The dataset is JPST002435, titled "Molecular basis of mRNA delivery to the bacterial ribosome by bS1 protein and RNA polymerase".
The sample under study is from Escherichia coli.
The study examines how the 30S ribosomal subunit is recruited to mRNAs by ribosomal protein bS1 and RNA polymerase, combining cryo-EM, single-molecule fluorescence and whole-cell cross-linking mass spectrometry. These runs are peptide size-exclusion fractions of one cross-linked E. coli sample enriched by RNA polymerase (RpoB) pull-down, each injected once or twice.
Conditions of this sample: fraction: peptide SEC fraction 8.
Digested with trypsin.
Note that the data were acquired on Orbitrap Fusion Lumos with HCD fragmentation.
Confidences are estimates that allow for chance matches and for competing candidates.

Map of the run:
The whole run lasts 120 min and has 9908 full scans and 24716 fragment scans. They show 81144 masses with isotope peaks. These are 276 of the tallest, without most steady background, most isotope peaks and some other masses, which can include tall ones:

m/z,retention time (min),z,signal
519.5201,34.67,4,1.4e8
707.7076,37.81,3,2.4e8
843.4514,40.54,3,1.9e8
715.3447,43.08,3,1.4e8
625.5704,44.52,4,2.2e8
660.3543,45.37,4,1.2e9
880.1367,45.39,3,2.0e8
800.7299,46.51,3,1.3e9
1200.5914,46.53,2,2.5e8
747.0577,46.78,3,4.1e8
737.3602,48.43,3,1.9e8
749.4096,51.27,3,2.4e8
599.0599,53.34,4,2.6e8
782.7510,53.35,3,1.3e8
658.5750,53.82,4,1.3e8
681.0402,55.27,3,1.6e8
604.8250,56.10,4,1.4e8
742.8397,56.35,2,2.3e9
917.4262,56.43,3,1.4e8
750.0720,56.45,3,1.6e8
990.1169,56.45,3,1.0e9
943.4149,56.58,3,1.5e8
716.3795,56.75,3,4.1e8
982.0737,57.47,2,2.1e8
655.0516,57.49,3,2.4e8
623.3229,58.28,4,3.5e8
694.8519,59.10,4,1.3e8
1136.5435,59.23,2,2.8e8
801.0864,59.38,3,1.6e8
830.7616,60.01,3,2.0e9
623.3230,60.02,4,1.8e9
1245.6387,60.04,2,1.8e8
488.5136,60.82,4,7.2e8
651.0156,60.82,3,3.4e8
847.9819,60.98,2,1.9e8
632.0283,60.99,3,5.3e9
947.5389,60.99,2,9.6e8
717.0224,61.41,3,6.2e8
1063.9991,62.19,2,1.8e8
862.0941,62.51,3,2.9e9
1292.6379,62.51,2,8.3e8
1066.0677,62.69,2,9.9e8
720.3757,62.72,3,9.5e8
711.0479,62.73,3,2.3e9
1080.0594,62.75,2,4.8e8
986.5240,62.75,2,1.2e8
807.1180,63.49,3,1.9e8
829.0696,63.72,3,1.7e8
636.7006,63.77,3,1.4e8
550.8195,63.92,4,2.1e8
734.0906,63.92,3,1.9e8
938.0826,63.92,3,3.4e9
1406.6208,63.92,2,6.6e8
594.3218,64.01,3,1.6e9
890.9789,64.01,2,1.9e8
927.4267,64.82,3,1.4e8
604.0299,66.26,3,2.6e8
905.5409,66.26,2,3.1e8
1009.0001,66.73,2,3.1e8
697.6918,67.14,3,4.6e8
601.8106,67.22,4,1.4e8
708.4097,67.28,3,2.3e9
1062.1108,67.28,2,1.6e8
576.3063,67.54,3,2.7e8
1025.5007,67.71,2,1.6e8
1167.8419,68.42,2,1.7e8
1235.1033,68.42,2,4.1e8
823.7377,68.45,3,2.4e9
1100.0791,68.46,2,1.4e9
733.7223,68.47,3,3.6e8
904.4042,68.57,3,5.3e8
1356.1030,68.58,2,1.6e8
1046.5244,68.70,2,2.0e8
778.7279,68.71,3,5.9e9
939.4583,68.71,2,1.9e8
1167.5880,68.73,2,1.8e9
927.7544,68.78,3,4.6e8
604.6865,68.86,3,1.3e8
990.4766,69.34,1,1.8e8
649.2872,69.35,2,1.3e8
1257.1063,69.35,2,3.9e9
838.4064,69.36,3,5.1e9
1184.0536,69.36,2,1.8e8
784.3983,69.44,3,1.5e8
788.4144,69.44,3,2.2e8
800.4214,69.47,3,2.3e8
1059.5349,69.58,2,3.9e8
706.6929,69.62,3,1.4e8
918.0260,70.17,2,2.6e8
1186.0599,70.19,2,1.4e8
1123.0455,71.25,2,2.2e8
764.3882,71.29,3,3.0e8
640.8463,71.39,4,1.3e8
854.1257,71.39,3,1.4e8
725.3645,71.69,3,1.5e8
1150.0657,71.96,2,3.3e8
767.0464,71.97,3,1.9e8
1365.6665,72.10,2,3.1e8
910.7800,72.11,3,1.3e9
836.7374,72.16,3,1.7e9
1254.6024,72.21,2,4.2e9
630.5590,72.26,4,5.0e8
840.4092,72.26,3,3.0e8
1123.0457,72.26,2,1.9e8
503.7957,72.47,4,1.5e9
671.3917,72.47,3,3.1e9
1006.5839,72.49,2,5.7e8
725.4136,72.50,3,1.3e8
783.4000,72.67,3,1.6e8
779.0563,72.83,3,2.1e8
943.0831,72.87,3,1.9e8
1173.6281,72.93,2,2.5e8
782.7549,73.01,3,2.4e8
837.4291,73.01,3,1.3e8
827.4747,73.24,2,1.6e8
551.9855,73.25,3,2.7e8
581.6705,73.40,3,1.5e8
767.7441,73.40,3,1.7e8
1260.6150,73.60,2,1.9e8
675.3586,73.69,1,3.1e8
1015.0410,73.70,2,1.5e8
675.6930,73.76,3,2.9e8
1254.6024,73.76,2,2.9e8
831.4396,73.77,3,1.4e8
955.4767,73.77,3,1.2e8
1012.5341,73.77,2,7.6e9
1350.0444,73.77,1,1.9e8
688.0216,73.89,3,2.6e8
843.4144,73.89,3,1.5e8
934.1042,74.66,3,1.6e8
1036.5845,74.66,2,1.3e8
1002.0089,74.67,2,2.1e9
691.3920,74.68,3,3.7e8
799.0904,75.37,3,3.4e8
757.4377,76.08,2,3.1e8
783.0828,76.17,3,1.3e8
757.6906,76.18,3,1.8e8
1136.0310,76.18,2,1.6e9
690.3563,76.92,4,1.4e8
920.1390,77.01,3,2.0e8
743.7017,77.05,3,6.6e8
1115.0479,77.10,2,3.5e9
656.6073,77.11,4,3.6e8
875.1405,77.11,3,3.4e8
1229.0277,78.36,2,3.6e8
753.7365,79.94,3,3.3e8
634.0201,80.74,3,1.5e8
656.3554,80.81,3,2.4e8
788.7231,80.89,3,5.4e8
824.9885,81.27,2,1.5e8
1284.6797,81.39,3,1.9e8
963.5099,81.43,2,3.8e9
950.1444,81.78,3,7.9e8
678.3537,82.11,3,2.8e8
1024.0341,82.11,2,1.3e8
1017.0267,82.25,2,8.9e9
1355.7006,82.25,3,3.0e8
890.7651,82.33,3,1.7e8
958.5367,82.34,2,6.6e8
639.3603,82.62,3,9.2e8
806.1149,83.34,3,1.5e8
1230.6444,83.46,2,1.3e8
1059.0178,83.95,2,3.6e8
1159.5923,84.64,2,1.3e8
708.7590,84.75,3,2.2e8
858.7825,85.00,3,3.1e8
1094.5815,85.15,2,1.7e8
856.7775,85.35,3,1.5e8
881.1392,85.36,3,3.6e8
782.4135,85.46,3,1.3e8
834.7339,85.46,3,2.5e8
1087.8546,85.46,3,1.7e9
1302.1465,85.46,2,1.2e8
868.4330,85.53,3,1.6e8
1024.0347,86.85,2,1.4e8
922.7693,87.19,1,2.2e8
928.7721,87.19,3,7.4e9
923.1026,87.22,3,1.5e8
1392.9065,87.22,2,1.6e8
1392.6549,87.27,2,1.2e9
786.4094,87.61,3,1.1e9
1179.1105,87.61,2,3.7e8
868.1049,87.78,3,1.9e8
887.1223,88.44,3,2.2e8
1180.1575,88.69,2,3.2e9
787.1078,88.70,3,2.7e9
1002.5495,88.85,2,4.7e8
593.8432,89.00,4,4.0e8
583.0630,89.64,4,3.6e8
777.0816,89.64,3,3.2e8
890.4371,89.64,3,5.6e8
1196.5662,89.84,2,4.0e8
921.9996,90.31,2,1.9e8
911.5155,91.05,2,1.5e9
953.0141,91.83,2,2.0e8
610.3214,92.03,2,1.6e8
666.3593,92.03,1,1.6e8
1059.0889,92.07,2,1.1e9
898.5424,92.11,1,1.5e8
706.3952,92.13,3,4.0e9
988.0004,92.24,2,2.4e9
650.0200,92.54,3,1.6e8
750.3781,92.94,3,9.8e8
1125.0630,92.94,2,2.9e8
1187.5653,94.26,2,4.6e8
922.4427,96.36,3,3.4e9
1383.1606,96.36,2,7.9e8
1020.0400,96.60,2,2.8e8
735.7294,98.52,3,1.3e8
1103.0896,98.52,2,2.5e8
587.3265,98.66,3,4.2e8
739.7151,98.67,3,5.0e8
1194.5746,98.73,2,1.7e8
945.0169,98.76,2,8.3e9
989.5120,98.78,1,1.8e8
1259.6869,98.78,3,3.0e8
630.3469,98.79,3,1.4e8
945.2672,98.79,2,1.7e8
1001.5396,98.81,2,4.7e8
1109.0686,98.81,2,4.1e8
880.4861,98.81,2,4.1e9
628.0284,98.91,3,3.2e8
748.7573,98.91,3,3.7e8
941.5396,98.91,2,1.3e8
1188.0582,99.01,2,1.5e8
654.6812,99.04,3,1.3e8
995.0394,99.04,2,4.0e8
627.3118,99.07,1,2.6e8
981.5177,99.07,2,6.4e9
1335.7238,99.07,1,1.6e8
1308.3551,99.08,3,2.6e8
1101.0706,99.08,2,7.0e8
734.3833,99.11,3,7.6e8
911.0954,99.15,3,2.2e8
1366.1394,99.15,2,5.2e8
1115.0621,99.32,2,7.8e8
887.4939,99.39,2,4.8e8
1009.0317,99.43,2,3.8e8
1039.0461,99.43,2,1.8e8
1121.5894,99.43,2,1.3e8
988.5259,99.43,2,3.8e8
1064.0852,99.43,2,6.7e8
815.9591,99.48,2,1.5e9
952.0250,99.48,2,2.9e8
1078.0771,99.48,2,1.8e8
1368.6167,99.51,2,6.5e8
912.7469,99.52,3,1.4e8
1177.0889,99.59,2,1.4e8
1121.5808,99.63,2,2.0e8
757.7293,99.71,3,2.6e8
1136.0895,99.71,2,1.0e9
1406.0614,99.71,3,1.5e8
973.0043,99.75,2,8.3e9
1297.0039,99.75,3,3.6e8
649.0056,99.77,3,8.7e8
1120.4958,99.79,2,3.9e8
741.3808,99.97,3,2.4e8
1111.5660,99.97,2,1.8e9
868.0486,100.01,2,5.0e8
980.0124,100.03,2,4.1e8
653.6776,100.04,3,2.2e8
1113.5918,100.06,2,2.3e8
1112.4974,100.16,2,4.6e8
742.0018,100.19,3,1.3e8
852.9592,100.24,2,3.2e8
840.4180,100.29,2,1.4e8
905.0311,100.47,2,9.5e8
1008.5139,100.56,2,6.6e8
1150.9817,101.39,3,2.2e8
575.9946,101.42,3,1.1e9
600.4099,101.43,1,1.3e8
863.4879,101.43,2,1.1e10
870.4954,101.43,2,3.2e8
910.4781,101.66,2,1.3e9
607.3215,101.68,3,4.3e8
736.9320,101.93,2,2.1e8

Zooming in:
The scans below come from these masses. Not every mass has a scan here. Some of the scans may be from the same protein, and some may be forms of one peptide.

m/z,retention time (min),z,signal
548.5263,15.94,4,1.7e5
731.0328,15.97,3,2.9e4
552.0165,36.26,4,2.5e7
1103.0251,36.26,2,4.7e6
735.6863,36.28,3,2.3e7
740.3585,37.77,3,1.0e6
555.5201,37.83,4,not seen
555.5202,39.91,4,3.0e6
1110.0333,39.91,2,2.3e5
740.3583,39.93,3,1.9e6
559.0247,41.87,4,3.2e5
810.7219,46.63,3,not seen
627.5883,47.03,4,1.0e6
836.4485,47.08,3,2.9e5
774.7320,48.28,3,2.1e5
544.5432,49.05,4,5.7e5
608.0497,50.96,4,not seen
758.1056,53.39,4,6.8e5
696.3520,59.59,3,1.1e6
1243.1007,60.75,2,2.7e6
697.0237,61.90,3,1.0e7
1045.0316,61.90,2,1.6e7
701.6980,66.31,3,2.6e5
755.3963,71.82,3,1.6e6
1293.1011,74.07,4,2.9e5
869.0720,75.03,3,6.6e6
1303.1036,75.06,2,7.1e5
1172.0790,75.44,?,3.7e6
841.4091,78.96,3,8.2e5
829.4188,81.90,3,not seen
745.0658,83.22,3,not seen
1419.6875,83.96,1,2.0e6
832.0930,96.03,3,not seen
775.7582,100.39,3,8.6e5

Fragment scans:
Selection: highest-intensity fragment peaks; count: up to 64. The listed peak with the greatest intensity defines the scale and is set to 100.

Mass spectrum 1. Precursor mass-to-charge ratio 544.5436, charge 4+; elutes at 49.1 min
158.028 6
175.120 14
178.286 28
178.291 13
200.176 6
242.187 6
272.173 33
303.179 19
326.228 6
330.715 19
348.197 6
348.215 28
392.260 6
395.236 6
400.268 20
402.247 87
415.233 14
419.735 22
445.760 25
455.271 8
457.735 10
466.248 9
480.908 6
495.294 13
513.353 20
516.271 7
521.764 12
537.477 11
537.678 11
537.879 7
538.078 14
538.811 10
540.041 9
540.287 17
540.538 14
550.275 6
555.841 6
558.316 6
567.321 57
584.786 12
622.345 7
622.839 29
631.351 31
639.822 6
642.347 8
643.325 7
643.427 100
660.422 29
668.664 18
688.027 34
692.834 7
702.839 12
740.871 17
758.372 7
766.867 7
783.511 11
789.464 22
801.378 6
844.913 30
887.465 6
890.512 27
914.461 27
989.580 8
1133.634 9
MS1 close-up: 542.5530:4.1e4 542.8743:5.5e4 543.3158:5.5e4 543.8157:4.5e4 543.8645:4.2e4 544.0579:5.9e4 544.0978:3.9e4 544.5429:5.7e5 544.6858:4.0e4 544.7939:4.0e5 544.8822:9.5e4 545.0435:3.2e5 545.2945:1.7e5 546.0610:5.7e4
Candidate sequences: no confident match

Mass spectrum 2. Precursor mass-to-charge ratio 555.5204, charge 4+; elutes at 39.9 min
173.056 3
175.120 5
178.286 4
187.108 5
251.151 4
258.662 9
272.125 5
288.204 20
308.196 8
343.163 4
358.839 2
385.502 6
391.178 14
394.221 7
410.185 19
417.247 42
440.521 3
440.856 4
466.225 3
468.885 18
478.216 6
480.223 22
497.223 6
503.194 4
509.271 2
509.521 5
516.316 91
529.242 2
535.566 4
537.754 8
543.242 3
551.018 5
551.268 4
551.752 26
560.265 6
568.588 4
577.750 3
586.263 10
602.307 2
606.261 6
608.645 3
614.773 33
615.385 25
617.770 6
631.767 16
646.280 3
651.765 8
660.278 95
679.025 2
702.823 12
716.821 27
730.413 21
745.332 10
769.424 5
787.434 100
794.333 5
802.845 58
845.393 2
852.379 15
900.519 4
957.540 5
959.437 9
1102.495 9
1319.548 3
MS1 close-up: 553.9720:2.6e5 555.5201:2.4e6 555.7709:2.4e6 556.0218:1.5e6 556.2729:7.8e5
Candidate sequences:
- LHVHDENNE(+14.02)C(+57.02)GIGDVVEIR: 0.90
Source protein: Small ribosomal subunit protein uS17 (rpsQ, P0AG65)
Assignments:
787.434 y7
660.278 b11^2
516.316 y4
802.845 b14^2
417.247 y3
716.821 b12^2
551.752 b9^2
615.385 y5
480.223 b8^2
730.413 y6
288.204 y2
631.767 b10^2
852.379 b15^2
745.332 b13^2
959.437 b8
258.662 y4^2
1102.495 b9
308.196 y5^2
651.765 b11-17^2
394.221 y7^2
478.216 b12^3
497.223 b13^3
957.540 y9
272.125 int GDV
175.120 y1
794.333 b14-17^2
769.424 y7-18
551.018 precursor-18^4
551.268 precursor-17^4
535.566 b14^3
900.519 y8
251.151 b2
343.163 int GIGD
440.856 b11^3 13C
568.588 b15^3
440.521 b11^3
1319.548 b11
173.056 int GD
543.242 b9-17^2
602.307 b5
845.393 b7

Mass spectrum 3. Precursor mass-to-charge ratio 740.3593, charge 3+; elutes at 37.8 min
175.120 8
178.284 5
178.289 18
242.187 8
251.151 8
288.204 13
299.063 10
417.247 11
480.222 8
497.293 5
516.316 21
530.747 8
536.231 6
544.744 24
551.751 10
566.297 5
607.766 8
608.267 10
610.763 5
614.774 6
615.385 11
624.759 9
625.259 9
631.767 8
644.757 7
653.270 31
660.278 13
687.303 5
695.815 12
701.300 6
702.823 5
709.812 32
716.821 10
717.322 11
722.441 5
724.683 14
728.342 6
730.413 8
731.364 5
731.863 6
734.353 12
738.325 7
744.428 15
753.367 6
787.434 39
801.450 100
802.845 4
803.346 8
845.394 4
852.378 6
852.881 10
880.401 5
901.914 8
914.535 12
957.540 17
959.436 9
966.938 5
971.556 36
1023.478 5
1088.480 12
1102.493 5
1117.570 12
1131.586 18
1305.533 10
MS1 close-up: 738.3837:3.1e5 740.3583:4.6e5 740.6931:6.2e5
Candidate sequences: unassigned

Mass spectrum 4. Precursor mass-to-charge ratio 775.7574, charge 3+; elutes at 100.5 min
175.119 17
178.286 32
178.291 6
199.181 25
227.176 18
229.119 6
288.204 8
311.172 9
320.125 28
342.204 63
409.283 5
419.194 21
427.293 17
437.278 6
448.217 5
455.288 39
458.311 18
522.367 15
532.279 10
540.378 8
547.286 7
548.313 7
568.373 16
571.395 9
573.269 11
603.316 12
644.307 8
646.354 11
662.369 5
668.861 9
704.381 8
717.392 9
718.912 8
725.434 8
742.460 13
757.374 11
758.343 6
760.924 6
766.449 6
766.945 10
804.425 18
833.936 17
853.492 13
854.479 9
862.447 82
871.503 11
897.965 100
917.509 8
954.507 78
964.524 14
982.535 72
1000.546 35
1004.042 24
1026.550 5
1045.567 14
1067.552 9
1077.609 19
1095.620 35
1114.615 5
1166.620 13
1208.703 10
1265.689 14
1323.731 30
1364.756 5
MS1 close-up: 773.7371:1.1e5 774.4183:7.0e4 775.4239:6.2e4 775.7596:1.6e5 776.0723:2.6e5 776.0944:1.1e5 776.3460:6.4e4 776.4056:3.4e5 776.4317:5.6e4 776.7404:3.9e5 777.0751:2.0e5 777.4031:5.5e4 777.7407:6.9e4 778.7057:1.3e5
Candidate sequences: unassigned
Several fragments fit a peptide of similar m/z: DGFVIAGGGGMVVVEELEHALAR, 3+, precursor 776.07. Ions: y1 175.119, b3 320.125, b4 419.194, b5 532.279, b6 603.316, y9 1067.552, y10 1166.620, y11 1265.689, y12 1364.756

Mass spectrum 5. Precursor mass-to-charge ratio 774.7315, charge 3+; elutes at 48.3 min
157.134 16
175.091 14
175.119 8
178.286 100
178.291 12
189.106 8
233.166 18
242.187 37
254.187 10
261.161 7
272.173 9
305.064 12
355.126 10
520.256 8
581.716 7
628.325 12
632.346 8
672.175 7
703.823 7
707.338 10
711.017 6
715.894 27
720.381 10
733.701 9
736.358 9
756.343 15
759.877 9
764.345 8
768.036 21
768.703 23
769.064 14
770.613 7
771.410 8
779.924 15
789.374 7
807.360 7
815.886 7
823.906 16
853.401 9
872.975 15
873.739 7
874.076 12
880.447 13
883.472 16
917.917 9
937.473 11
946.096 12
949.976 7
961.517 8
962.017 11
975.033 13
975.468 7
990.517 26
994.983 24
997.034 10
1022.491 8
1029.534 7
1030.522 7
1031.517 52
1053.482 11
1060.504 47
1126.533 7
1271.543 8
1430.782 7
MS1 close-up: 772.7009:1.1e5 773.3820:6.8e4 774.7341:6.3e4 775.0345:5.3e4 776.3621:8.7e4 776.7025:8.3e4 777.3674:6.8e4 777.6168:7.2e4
Candidate sequences:
- FIDSDSVQPTQAELTAHPLPR: 0.90
Source protein: Multiphosphoryl transfer protein (fryA, Q8XBQ8)
Assignments:
1031.517 y19^2
715.894 y13^2
233.166 a2
779.924 y14^2
872.975 y16^2
272.173 y2
736.358 a7
175.119 y1
764.345 b7
771.410 y14-17^2
261.161 b2
1430.782 y13

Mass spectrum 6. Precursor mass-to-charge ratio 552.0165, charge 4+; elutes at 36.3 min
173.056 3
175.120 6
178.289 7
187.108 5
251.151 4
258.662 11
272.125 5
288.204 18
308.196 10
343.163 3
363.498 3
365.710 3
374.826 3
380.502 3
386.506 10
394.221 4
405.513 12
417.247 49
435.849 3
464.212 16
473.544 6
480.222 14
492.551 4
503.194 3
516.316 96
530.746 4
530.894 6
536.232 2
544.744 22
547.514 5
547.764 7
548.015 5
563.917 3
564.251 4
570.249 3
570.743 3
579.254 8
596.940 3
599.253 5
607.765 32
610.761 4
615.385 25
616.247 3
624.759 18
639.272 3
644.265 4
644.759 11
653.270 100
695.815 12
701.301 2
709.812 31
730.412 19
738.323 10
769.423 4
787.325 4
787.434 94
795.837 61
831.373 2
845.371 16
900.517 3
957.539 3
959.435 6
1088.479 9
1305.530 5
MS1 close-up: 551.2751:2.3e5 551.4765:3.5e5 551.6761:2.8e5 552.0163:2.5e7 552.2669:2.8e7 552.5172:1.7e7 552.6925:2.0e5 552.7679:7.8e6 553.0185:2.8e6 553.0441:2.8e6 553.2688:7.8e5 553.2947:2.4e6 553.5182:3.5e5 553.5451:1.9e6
Compared with scan 2, this peptide measures about 14.02 Da lighter. Recurring here: scan 2's y4^2, y5, y5^2, y6, y7, y7^2, y8 and y9. Moved by the same mass, divided by the ion's charge: scan 2's b9 to 1088.479, b9^2 to 544.744, b10^2 to 624.759, b11 to 1305.530, b11^2 to 653.270.
Candidate sequences:
- LHVHDENNEC(+57.02)GIGDVVEIR: 0.99
Source protein: Small ribosomal subunit protein uS17 (rpsQ, P0AG65)
Assignments:
653.270 b11^2
516.316 y4
787.434 y7
795.837 b14^2
417.247 y3
709.812 b12^2
615.385 y5
544.744 b9^2
730.412 y6
288.204 y2
624.759 b10^2
845.371 b15^2
480.222 b8^2
258.662 y4^2
644.759 b11-17^2
738.323 b13^2
308.196 y5^2
1088.479 b9
547.764 precursor-17^4
473.544 b12^3
959.435 b8
175.120 y1
530.894 b14^3
1305.530 b11
548.015 precursor-17^4 13C
272.125 int GDV
547.514 precursor-18^4
769.423 y7-18
644.265 b11-18^2
251.151 b2
394.221 y7^2
787.325 b14-17^2
564.251 b15^3 13C
492.551 b13^3
363.498 b9^3
435.849 b11^3
957.539 y9
900.517 y8
563.917 b15^3
343.163 int GIGD
616.247 b10-17^2
173.056 int GD
596.940 b16^3
365.710 y6^2
536.232 b9-17^2
701.301 b12-17^2

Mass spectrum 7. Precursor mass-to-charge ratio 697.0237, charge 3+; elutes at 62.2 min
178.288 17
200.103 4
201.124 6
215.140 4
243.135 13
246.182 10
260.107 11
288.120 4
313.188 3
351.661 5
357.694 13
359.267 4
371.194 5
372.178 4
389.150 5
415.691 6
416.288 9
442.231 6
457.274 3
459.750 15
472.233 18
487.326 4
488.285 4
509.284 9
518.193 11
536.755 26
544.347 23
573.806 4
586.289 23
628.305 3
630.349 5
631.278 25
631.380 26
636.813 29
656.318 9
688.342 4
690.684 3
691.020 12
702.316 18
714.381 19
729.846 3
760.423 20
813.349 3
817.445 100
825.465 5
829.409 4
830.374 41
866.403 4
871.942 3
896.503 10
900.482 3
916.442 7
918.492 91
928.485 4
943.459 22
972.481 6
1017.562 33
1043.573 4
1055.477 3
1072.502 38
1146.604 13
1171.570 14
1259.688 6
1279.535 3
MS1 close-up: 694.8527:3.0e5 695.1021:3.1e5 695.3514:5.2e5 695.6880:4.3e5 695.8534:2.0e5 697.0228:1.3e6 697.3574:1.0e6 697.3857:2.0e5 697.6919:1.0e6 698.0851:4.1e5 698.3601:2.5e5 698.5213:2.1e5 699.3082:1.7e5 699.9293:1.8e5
Candidate sequences:
- MQEEIAQLEVTGESGAGLVK: 0.99
Source protein: Nucleoid-associated protein YbaB (ybaB, P0A8B7)
Assignments:
817.445 y9
918.492 y10
830.374 b7
1072.502 b9
1017.562 y11
631.380 y7
631.278 b5
544.347 y6
943.459 b8
760.423 y8
702.316 b6
459.750 y10^2
1171.570 b10
1146.604 y12
243.135 int EI
691.020 precursor-18^3
260.107 b2
518.193 b4
246.182 y2
509.284 y11^2
416.288 y4
201.124 int VT
442.231 int EIAQ
1259.688 y13
389.150 b3
630.349 y13^2
371.194 int QLE
215.140 int EI-28
487.326 y5
288.120 int TGE
372.178 int EEI
200.103 int AQ
573.806 y12^2
359.267 y3
313.188 int IAQ
900.482 y10-18
813.349 b7-17
1055.477 b9-17

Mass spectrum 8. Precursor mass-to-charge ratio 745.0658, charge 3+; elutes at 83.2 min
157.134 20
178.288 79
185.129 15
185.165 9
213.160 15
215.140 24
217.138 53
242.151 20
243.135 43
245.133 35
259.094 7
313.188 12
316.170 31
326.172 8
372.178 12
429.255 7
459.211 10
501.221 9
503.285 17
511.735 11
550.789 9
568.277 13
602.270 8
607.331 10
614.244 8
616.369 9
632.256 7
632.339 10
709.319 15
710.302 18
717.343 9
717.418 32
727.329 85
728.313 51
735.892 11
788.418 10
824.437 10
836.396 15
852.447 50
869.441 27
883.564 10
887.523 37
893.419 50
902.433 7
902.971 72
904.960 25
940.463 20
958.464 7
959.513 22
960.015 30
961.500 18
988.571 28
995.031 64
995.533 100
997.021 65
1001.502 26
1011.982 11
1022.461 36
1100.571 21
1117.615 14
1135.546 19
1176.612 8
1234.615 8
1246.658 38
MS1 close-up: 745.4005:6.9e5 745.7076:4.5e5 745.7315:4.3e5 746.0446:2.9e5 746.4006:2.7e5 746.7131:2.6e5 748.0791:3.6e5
Candidate sequences:
- MIAITGATGQLGHYVIESLMK: 0.90
Source protein: Quinone oxidoreductase 2 (qorB, P39315)
Assignments:
995.533 y19^2 13C
902.971 y17^2
995.031 y19^2
217.138 a2
852.447 y16^2
245.133 b2
316.170 b3
960.015 y18^2 13C
959.513 y18^2
788.418 y14^2
1176.612 y10
429.255 b4
Further peaks fit a co-eluting peptide: VLYFESYVVIEGGM(+15.99)TNLER, 3+, precursor 745.71. Ions: b2 213.160, y5 632.339, y7 836.396, y8 893.419, b7 902.433, b8 1001.502, y9 1022.461, b9 1100.571, y10 1135.546, y11 1234.615

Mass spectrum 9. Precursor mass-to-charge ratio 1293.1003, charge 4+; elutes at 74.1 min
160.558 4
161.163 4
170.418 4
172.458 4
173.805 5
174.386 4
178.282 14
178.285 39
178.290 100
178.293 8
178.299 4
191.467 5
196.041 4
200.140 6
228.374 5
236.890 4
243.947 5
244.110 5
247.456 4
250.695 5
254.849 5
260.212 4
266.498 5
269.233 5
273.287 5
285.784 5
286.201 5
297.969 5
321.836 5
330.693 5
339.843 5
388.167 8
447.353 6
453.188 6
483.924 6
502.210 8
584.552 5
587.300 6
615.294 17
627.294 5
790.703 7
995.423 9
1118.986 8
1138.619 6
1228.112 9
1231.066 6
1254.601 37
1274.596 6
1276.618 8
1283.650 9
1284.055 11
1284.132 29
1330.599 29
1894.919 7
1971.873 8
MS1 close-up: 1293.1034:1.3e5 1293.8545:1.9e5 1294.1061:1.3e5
Candidate sequences: unassigned

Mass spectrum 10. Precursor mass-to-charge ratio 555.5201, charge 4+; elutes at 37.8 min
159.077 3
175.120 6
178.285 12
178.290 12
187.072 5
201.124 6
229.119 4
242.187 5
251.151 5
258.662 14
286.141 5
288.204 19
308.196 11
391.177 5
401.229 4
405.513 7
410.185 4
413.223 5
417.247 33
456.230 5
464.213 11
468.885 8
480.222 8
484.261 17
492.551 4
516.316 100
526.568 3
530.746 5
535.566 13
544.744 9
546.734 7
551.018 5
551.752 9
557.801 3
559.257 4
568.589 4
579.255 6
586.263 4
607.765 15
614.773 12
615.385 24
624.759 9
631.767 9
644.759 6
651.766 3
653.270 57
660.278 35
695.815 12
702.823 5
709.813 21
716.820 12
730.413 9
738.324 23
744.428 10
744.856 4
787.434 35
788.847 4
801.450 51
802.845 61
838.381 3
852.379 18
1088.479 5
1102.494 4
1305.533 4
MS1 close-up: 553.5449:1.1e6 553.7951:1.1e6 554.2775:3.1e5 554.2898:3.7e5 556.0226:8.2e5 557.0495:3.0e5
Candidate sequences: none found

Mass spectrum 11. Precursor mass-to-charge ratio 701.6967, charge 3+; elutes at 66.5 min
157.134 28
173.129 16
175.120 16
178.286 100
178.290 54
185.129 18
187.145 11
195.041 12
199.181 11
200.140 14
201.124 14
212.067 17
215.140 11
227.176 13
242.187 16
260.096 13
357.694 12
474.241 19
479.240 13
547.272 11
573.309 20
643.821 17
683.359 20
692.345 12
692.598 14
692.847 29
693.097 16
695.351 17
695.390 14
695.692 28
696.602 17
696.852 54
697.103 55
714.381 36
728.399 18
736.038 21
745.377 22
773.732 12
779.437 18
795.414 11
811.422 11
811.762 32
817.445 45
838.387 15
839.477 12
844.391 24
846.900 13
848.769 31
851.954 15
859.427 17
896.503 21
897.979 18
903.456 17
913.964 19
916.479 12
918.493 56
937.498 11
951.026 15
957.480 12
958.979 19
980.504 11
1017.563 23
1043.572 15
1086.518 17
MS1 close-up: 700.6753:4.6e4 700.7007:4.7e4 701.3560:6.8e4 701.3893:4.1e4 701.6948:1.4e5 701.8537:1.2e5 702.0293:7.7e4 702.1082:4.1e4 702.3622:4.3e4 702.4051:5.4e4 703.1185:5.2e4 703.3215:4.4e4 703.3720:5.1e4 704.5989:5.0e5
Candidate sequences:
- MQE(+14.02)EIAQLEVTGESGAGLVK: 0.20
- MQEE(+14.02)IAQLEVTGESGAGLVK: 0.20
- anything else: 0.60
Too few site-determining ions to place the modification firmly.
Source protein: Nucleoid-associated protein YbaB (ybaB, P0A8B7), if the peptide is right
Assignments (first sequence):
918.493 y10
817.445 y9
695.692 precursor-18^3
844.391 b7
1017.563 y11
1086.518 b9
957.480 b8

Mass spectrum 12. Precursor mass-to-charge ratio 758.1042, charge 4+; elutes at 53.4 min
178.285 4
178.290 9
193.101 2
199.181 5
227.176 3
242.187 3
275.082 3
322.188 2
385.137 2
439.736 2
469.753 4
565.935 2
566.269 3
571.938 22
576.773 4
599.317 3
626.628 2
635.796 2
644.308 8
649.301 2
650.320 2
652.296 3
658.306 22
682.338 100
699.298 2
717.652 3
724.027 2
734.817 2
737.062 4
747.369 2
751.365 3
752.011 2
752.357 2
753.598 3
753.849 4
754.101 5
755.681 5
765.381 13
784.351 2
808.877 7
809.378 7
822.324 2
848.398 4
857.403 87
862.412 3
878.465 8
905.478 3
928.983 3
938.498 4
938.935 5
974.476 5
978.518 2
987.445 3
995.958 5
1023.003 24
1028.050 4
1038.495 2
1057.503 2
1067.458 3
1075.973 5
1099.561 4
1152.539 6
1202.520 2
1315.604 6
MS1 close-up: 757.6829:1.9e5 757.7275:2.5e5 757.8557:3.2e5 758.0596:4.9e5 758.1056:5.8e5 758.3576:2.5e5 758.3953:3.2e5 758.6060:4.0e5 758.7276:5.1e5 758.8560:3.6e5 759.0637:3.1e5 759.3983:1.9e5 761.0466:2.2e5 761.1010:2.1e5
Candidate sequences:
- SGKYDTIIC(+57.02)NYPNGDMVGHSGVM(+15.99)EAAVK: 0.20
- SGKYDTIIC(+57.02)NYPNGDM(+15.99)VGHSGVMEAAVK: 0.20
- anything else: 0.60
Too few site-determining ions to place the modification firmly.
Assignments (first sequence):
658.306 b11^2
765.381 b7
878.465 b8
809.378 y16^2
1152.539 b10
1315.604 b11
754.101 precursor-17^4 13C
755.681 y21^3
576.773 b10^2
753.849 precursor-17^4
1067.458 y20-18^2
652.296 b6
753.598 precursor-18^4
987.445 y19-18^2
1038.495 b9
747.369 b7-18
626.628 y18^3
752.357 y15^2
439.736 b8^2
649.301 b11-18^2

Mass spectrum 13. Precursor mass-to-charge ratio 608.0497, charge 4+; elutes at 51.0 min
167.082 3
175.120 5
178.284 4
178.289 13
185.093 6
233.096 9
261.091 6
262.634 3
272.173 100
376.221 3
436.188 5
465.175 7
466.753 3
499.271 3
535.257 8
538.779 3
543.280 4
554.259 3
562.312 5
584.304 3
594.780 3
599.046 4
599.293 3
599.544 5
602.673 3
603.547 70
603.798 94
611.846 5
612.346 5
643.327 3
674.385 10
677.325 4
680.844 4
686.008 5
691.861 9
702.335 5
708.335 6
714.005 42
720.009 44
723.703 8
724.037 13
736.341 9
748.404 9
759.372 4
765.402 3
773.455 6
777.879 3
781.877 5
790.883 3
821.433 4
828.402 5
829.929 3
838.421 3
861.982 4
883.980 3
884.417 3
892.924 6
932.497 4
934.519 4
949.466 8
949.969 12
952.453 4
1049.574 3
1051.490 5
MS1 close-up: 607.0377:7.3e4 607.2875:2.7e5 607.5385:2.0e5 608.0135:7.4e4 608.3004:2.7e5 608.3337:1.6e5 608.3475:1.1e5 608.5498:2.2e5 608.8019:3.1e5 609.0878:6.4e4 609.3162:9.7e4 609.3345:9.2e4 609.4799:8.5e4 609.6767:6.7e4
Candidate sequences:
- EMLETHSLQHFLNLPDHDPR: 0.90
Source protein: Probable HTH-type transcriptional regulator LgoR (lgoR, P39399)
Assignments:
272.173 y2
603.798 precursor-17^4
603.547 precursor-18^4
720.009 b18^3
724.037 y18^3 13C
736.341 y6
233.096 a2
535.257 b9^2
723.703 y18^3
465.175 int PDHD
261.091 b2
686.008 y17^3
1051.490 b9-18
781.877 b13-18^2
175.120 y1
680.844 y11^2
677.325 b11^2
594.780 b10-18^2
262.634 y4^2
790.883 b13^2
538.779 y9^2
838.421 b14-18^2

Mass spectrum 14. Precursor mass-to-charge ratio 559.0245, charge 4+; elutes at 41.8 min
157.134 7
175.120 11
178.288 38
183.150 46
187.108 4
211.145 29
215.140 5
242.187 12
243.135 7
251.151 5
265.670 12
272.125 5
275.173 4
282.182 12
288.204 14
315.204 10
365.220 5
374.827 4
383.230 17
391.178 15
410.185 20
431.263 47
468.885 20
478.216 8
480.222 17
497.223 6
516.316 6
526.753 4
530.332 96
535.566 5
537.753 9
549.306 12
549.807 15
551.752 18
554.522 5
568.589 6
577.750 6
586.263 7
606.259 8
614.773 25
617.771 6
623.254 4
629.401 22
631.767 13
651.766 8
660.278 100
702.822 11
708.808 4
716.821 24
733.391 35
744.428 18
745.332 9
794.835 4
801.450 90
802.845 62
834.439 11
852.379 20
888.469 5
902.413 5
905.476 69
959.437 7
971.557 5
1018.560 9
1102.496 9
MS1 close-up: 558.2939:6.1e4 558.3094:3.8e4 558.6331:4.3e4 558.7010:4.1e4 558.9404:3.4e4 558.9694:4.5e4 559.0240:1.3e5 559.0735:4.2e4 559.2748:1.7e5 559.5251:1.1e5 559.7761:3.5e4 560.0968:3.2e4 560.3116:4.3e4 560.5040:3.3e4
Relative to scan 2, the neutral mass is about 14.02 Da heavier. Recurring here: scan 2's b13^2, b13^3, b14^2, b14^3, b15^2, b15^3, y1 and y2. Moved by the same mass, divided by the ion's charge: scan 2's y3 to 431.263, y4 to 530.332, y4^2 to 265.670, y5 to 629.401, y5^2 to 315.204.
Candidate sequences:
- LHVHDENNE(+14.02)C(+57.02)GIGDVVE(+14.02)IR: 0.85
- anything else: 0.15
Source protein: Small ribosomal subunit protein uS17 (rpsQ, P0AG65)
Assignments:
660.278 b11^2
530.332 y4
801.450 y7
802.845 b14^2
431.263 y3
716.821 b12^2
629.401 y5
852.379 b15^2
551.752 b9^2
744.428 y6
480.222 b8^2
288.204 y2
631.767 b10^2
265.670 y4^2
175.120 y1
315.204 y5^2
745.332 b13^2
1102.496 b9
651.766 b11-17^2
478.216 b12^3
959.437 b8
243.135 int VE(+14.02)
568.589 b15^3
497.223 b13^3
215.140 int VE(+14.02)-28
971.557 y9
272.125 int GDV
535.566 b14^3
554.522 precursor-18^4
251.151 b2
623.254 b10-17^2

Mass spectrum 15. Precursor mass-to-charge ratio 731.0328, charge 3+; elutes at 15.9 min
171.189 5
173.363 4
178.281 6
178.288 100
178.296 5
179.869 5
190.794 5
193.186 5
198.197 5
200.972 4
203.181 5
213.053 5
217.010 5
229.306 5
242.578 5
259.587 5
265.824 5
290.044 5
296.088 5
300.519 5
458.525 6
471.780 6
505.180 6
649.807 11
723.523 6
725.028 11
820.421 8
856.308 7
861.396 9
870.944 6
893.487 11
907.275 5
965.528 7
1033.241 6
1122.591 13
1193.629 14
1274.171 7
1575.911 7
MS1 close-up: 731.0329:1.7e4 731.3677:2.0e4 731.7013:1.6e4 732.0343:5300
Candidate sequences:
- GAAGGHTATHHASAAPARPQPVE: 0.90
Source protein: Ribonuclease E (rne, P21513)
Assignments:
1193.629 y12
1122.591 y11
893.487 y8
725.028 precursor-18^3
649.807 b15^2
861.396 b10
820.421 y16^2
870.944 y17^2

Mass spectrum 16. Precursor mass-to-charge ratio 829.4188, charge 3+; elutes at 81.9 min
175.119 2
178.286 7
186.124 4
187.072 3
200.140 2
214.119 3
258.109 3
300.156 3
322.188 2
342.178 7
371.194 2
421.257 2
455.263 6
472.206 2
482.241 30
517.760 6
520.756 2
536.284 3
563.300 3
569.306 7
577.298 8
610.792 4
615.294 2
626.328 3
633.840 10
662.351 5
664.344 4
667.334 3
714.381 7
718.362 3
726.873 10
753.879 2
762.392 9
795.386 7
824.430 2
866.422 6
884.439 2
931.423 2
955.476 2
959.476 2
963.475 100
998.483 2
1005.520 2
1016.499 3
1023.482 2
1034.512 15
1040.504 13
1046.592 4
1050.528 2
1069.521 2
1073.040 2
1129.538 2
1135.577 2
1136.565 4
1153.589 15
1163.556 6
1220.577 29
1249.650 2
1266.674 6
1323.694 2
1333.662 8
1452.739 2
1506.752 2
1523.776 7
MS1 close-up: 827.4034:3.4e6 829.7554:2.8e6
Candidate sequences:
- NVQLNGPTTDIIGEAPAMQDVFR: 0.99
Source protein: DNA-binding transcriptional regulator NtrC (glnG, P0AFB9)
Assignments:
963.475 y8
482.241 y8^2
1220.577 y11
1034.512 y9
1153.589 b11
1040.504 b10
1333.662 y12
342.178 b3
1523.776 b15
795.386 y6
569.306 b5
517.760 y9^2
1163.556 y10
455.263 b4
866.422 y7
1266.674 b12
186.124 a2
1136.565 b11-17
664.344 y5
610.792 y11^2
258.109 int GEA
300.156 int PTT
626.328 b6
214.119 b2
1016.499 y19^2
667.334 y12^2
187.072 int GE
536.284 y4
1506.752 b15-17
322.188 y2
1249.650 b12-17
1073.040 y20^2
1135.577 b11-18
421.257 y3
1023.482 b10-17
371.194 int IGEA
1452.739 b14
175.119 y1
959.476 y18^2
1323.694 b13
824.430 b8

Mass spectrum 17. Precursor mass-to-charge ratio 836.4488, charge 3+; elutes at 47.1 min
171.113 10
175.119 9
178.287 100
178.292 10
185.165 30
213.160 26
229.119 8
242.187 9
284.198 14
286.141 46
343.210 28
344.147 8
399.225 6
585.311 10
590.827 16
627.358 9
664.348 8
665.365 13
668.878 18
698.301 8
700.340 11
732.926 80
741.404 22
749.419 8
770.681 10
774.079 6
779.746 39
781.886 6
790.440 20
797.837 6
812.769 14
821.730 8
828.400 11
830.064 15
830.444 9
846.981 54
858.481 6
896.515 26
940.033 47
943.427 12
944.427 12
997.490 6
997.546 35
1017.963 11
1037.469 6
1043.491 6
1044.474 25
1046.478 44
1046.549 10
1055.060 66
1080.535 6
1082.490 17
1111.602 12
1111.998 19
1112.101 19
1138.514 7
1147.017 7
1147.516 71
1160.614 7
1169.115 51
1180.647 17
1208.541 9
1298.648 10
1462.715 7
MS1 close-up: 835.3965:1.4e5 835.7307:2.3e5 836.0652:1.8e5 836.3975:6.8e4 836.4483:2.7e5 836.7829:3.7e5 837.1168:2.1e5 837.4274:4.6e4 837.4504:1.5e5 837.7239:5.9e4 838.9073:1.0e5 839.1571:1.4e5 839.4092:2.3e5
Candidate sequences:
- AVDLDDSVLDKRPPQLSGGQLQR: 0.99
Source protein: Nickel import ATP-binding protein NikE (nikE, Q8X4L6)
Assignments:
732.926 y13^2
1055.060 y19^2
846.981 y15^2
1169.115 y21^2
940.033 y17^2
286.141 b3
779.746 y21^3
997.546 y18^2
896.515 y16^2
741.404 y20^3
790.440 y14^2
1112.101 y20^2 13C
668.878 y12^2
1180.647 y11
590.827 y11^2
812.769 y22^3
1111.602 y20^2
171.113 b2
1046.549 b20^2
830.444 precursor-18^3
175.119 y1
698.301 b7-18
229.119 int DL
664.348 b12^2
344.147 int DLD
399.225 b4
858.481 y8
1043.491 b10
Further peaks fit a co-eluting peptide: LVAMGGIGHTSC(+57.02)LYTDQDNQPAR, 3+, precursor 835.40. Ions: b2 213.160, b3 284.198, y3 343.210, y5 585.311, y6 700.340, y7 828.400, y8 943.427, y9 1044.474

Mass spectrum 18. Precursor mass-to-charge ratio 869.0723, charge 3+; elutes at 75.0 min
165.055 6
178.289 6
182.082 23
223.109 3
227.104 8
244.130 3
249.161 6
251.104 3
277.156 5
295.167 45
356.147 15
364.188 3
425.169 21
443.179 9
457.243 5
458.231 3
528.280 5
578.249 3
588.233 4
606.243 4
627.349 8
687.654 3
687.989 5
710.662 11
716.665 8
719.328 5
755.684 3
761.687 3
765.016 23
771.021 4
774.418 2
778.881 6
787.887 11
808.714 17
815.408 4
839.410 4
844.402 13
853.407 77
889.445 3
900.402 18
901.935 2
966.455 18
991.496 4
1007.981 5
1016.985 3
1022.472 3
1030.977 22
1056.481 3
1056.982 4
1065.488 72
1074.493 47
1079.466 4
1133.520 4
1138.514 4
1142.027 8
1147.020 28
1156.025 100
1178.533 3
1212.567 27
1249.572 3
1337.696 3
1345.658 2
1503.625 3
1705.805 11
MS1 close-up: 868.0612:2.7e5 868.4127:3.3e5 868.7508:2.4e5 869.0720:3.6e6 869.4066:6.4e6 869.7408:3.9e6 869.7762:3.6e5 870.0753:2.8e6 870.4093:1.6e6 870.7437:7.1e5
Candidate sequences:
- DKNVAVFDTAFHQTMPEESYLY: 0.99
Source protein: Acetate kinase (ackA, P0A6A5)
Assignments:
1156.025 b20^2
853.407 b15^2
1065.488 b19-18^2
1074.493 b19^2
295.167 y2
1147.020 b20-18^2
1212.567 b21^2
182.082 y1
1030.977 b18^2
966.455 b17^2
900.402 y7
356.147 int PEE
844.402 b15-18^2
1705.805 b15
787.887 b14^2
443.179 int PEES
227.104 b2-17
627.349 b6
778.881 b14-18^2
719.328 int PEESYL
277.156 y2-18
528.280 b5
457.243 b4
606.243 int PEESY
1022.472 b18-17^2
251.104 int SY
244.130 b2
889.445 b8
223.109 int SY-28
458.231 y3
364.188 int SYL
1345.658 b12
774.418 b7
901.935 b16^2

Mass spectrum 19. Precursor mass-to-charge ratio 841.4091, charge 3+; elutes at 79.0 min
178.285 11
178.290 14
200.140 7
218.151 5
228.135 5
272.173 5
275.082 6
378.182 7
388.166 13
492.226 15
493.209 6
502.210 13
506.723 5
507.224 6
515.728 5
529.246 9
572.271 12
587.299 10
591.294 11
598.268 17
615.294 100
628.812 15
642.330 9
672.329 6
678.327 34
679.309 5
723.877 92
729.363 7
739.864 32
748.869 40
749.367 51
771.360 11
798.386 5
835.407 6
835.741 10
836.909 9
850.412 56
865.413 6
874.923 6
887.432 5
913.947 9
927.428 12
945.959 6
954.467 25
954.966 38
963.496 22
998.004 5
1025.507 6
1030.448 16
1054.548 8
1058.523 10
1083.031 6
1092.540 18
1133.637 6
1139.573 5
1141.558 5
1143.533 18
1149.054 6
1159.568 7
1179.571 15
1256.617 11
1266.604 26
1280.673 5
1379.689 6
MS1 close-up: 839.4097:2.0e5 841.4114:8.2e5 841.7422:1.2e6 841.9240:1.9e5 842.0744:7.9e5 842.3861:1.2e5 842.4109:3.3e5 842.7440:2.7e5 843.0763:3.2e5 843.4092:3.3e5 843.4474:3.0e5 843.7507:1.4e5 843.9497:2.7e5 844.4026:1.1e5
Candidate sequences:
- NMLNSTISMSYPDVVIAC(+57.02)IEHK: 0.60
- anything else: 0.40
Source protein: Uncharacterized protein YbcW (ybcW, P64436), if the peptide is right
Assignments:
1179.571 b21-18^2
835.741 precursor-17^3
1025.507 y18^2
835.407 precursor-18^3
874.923 y15^2
1280.673 y11

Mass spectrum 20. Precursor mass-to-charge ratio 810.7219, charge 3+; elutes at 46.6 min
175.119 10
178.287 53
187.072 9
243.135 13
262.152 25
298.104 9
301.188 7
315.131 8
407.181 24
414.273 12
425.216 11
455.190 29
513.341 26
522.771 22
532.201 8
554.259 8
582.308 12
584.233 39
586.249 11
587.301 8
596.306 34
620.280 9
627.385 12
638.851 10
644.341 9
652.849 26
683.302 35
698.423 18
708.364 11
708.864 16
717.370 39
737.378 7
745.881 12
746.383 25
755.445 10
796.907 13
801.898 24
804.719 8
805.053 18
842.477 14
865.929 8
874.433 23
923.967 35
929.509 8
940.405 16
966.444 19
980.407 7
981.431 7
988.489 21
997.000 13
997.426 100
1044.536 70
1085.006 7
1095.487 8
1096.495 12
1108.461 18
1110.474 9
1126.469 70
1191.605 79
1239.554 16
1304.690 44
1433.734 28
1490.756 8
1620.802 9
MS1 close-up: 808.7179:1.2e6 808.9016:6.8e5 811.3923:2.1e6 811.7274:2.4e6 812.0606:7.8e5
Candidate sequences:
- KATIVNAGSSDFLEGEQEEYSR: 0.75
- anything else: 0.25
Assignments:
997.426 y8
1191.605 b12
1126.469 y9
1044.536 b11
1304.690 b13
717.370 b14^2
683.302 y5
596.306 b12^2
1433.734 b14
652.849 b13^2
513.341 b5
262.152 y2
874.433 b17^2
522.771 b11^2
1108.461 y9-18
698.423 b7
805.053 precursor-17^3
1239.554 y10
708.864 b14-17^2
940.405 y7
842.477 b9
243.135 int LE
627.385 b6
414.273 b4
745.881 b15^2
708.364 b14-18^2
425.216 y3
755.445 b8
175.119 y1
644.341 b13-17^2
620.280 y10^2
187.072 int EG
554.259 y4
929.509 b10
587.301 b12-18^2
315.131 int GEQ
804.719 precursor-18^3
1490.756 b15
301.188 b3
980.407 y8-17
1085.006 b20^2

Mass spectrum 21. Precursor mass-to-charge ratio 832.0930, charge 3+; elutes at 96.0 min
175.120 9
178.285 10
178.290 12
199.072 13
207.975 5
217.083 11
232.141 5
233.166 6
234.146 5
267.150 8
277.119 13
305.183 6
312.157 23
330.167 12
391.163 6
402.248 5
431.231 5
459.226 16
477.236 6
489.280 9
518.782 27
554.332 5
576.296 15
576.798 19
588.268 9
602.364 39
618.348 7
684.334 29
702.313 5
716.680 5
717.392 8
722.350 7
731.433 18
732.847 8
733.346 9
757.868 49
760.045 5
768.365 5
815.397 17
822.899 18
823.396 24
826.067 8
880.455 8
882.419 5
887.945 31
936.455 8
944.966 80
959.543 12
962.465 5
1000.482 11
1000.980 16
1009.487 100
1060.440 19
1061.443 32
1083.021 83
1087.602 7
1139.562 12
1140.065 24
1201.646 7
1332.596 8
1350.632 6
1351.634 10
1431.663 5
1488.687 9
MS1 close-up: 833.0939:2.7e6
Candidate sequences:
- ALAGAGLTC(+57.02)TTFENGAEVLEALASK: 0.90
Source protein: DNA-binding transcriptional regulator NtrC (glnG, P0AFB9)
Assignments:
1083.021 y21-17^2
731.433 y7
959.543 y9
1087.602 y11
1201.646 y12
618.348 y6
305.183 y3
962.465 y18-17^2
234.146 y2
554.332 b7

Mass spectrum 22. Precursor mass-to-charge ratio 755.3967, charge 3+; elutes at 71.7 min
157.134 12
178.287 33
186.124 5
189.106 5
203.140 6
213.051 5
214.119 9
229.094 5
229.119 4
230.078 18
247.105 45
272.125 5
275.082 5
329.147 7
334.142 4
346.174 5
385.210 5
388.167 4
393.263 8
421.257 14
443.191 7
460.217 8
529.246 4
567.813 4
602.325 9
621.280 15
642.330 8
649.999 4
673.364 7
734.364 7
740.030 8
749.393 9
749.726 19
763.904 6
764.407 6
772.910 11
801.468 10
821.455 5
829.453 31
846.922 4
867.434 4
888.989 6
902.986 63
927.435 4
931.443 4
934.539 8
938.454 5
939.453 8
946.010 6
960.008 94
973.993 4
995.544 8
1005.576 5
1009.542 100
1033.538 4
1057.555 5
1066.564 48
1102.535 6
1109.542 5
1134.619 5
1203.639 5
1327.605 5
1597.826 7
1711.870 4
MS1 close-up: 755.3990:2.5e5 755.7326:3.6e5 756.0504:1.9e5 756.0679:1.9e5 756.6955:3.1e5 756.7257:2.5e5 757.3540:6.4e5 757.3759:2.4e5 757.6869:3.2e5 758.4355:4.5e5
Candidate sequences:
- LIGHPTTTLAESVSHLFNVNN: 0.99
Source protein: Quinone oxidoreductase 2 (qorB, P39315)
Assignments:
1009.542 b19^2
960.008 b18^2
902.986 b17^2
1066.564 b20^2
247.105 y2
829.453 b16^2
749.726 precursor-17^3
230.078 y2-17
421.257 b4
772.910 b15^2
602.325 b12-18^2
749.393 precursor-18^3
214.119 int NV
934.539 b9
460.217 y4
393.263 a4
329.147 y3-17
443.191 y4-17
764.407 b15-18^2 13C
763.904 b15-18^2
1134.619 b11
821.455 b8
1057.555 b20-18^2
346.174 y3
1005.576 b10
1203.639 b12-18
186.124 int NV-28
229.094 y2-18
567.813 b11^2
927.435 y8-17

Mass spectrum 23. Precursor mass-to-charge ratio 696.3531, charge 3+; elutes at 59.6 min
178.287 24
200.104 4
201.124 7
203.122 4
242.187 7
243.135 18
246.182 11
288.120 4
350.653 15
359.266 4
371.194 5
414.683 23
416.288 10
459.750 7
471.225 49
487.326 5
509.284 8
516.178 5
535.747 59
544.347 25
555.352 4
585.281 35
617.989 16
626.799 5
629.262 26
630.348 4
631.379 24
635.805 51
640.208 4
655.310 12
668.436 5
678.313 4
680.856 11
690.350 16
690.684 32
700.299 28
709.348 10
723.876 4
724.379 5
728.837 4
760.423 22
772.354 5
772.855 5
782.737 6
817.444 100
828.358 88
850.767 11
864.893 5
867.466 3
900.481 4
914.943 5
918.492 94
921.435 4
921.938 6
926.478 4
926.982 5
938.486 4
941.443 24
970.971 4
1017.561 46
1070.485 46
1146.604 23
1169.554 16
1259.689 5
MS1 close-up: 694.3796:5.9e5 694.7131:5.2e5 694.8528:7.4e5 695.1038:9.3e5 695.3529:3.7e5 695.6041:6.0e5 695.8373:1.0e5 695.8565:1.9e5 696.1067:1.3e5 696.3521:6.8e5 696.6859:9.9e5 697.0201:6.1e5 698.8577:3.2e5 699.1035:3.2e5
Candidate sequences:
- M(+15.99)QE(-18.01)EIAQLEVTGESGAGLVK: 0.45
- M(+15.99)QEE(-18.01)IAQLEVTGESGAGLVK: 0.45
Too few site-determining ions to place the modification firmly.
Source protein: Nucleoid-associated protein YbaB (ybaB, P0A8B7)
Assignments (first sequence):
817.444 y9
918.492 y10
828.358 b7
1017.561 y11
1070.485 b9
690.684 precursor-18^3 13C
700.299 b6
629.262 b5
544.347 y6
631.379 y7
941.443 b8
1146.604 y12
760.423 y8
243.135 int EI
690.350 precursor-18^3
1169.554 b10
246.182 y2
416.288 y4
509.284 y11^2
201.124 int VT
459.750 y10^2
1259.689 y13
371.194 int QLE
487.326 y5
516.178 b4
200.104 int AQ
900.481 y10-18
359.266 y3
288.120 int TGE
630.348 y13^2

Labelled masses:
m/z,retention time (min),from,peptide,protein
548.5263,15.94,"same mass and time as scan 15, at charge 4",GAAGGHTATHHASAAPARPQPVE,rne
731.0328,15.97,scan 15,GAAGGHTATHHASAAPARPQPVE,rne
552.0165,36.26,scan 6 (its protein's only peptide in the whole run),LHVHDENNEC(+57.02)GIGDVVEIR,rpsQ (rests on one peptide)
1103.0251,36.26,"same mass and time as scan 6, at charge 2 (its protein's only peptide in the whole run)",LHVHDENNEC(+57.02)GIGDVVEIR,rpsQ (rests on one peptide)
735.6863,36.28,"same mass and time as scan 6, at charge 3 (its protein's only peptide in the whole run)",LHVHDENNEC(+57.02)GIGDVVEIR,rpsQ (rests on one peptide)
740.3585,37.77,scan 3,unknown,-
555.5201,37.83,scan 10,unknown,-
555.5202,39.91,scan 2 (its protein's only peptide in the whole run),LHVHDENNE(+14.02)C(+57.02)GIGDVVEIR,rpsQ (rests on one peptide)
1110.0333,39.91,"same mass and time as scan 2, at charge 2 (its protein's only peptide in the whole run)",LHVHDENNE(+14.02)C(+57.02)GIGDVVEIR,rpsQ (rests on one peptide)
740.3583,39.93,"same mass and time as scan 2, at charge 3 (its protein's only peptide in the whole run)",LHVHDENNE(+14.02)C(+57.02)GIGDVVEIR,rpsQ (rests on one peptide)
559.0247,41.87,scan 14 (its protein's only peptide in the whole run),LHVHDENNE(+14.02)C(+57.02)GIGDVVE(+14.02)IR,rpsQ (rests on one peptide)
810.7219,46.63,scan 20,KATIVNAGSSDFLEGEQEEYSR (uncertain),-
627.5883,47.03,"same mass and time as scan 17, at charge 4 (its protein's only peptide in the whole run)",AVDLDDSVLDKRPPQLSGGQLQR,nikE (rests on one peptide)
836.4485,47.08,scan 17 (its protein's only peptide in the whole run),AVDLDDSVLDKRPPQLSGGQLQR,nikE (rests on one peptide)
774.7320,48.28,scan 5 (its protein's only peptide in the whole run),FIDSDSVQPTQAELTAHPLPR,fryA (rests on one peptide)
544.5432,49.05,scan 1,unknown,-
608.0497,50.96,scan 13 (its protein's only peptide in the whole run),EMLETHSLQHFLNLPDHDPR,lgoR (rests on one peptide)
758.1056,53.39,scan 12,SGKYDTIIC(+57.02)NYPNGDMVGHSGVM(+15.99)EAAVK (only a guess),-
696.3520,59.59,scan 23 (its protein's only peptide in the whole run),M(+15.99)QE(-18.01)EIAQLEVTGESGAGLVK (site uncertain),ybaB (rests on one peptide)
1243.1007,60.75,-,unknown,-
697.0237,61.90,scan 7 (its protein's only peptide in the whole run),MQEEIAQLEVTGESGAGLVK,ybaB (rests on one peptide)
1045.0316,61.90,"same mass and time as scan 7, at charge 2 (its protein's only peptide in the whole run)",MQEEIAQLEVTGESGAGLVK,ybaB (rests on one peptide)
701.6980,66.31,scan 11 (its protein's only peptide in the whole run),MQE(+14.02)EIAQLEVTGESGAGLVK (only a guess),"ybaB, if the peptide is right (rests on one peptide)"
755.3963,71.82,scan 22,LIGHPTTTLAESVSHLFNVNN,qorB
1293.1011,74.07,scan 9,unknown,-
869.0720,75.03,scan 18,DKNVAVFDTAFHQTMPEESYLY,ackA
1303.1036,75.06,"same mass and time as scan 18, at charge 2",DKNVAVFDTAFHQTMPEESYLY,ackA
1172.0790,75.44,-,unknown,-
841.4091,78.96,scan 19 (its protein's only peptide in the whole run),NMLNSTISMSYPDVVIAC(+57.02)IEHK (uncertain),"ybcW, if the peptide is right (rests on one peptide)"
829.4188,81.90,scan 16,NVQLNGPTTDIIGEAPAMQDVFR,glnG
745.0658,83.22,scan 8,MIAITGATGQLGHYVIESLMK,qorB
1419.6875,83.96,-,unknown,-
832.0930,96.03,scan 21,ALAGAGLTC(+57.02)TTFENGAEVLEALASK,glnG
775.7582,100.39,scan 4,unknown,-

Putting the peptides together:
- Scans 8 and 22: 2 peptides of Quinone oxidoreductase 2 (qorB, P39315). These scans cover residues 1-21 and 266-286 of its 286 residues.
- Scans 16 and 21: 2 peptides of DNA-binding transcriptional regulator NtrC (glnG, P0AFB9). These scans cover residues 22-46 and 130-152 of its 469 residues.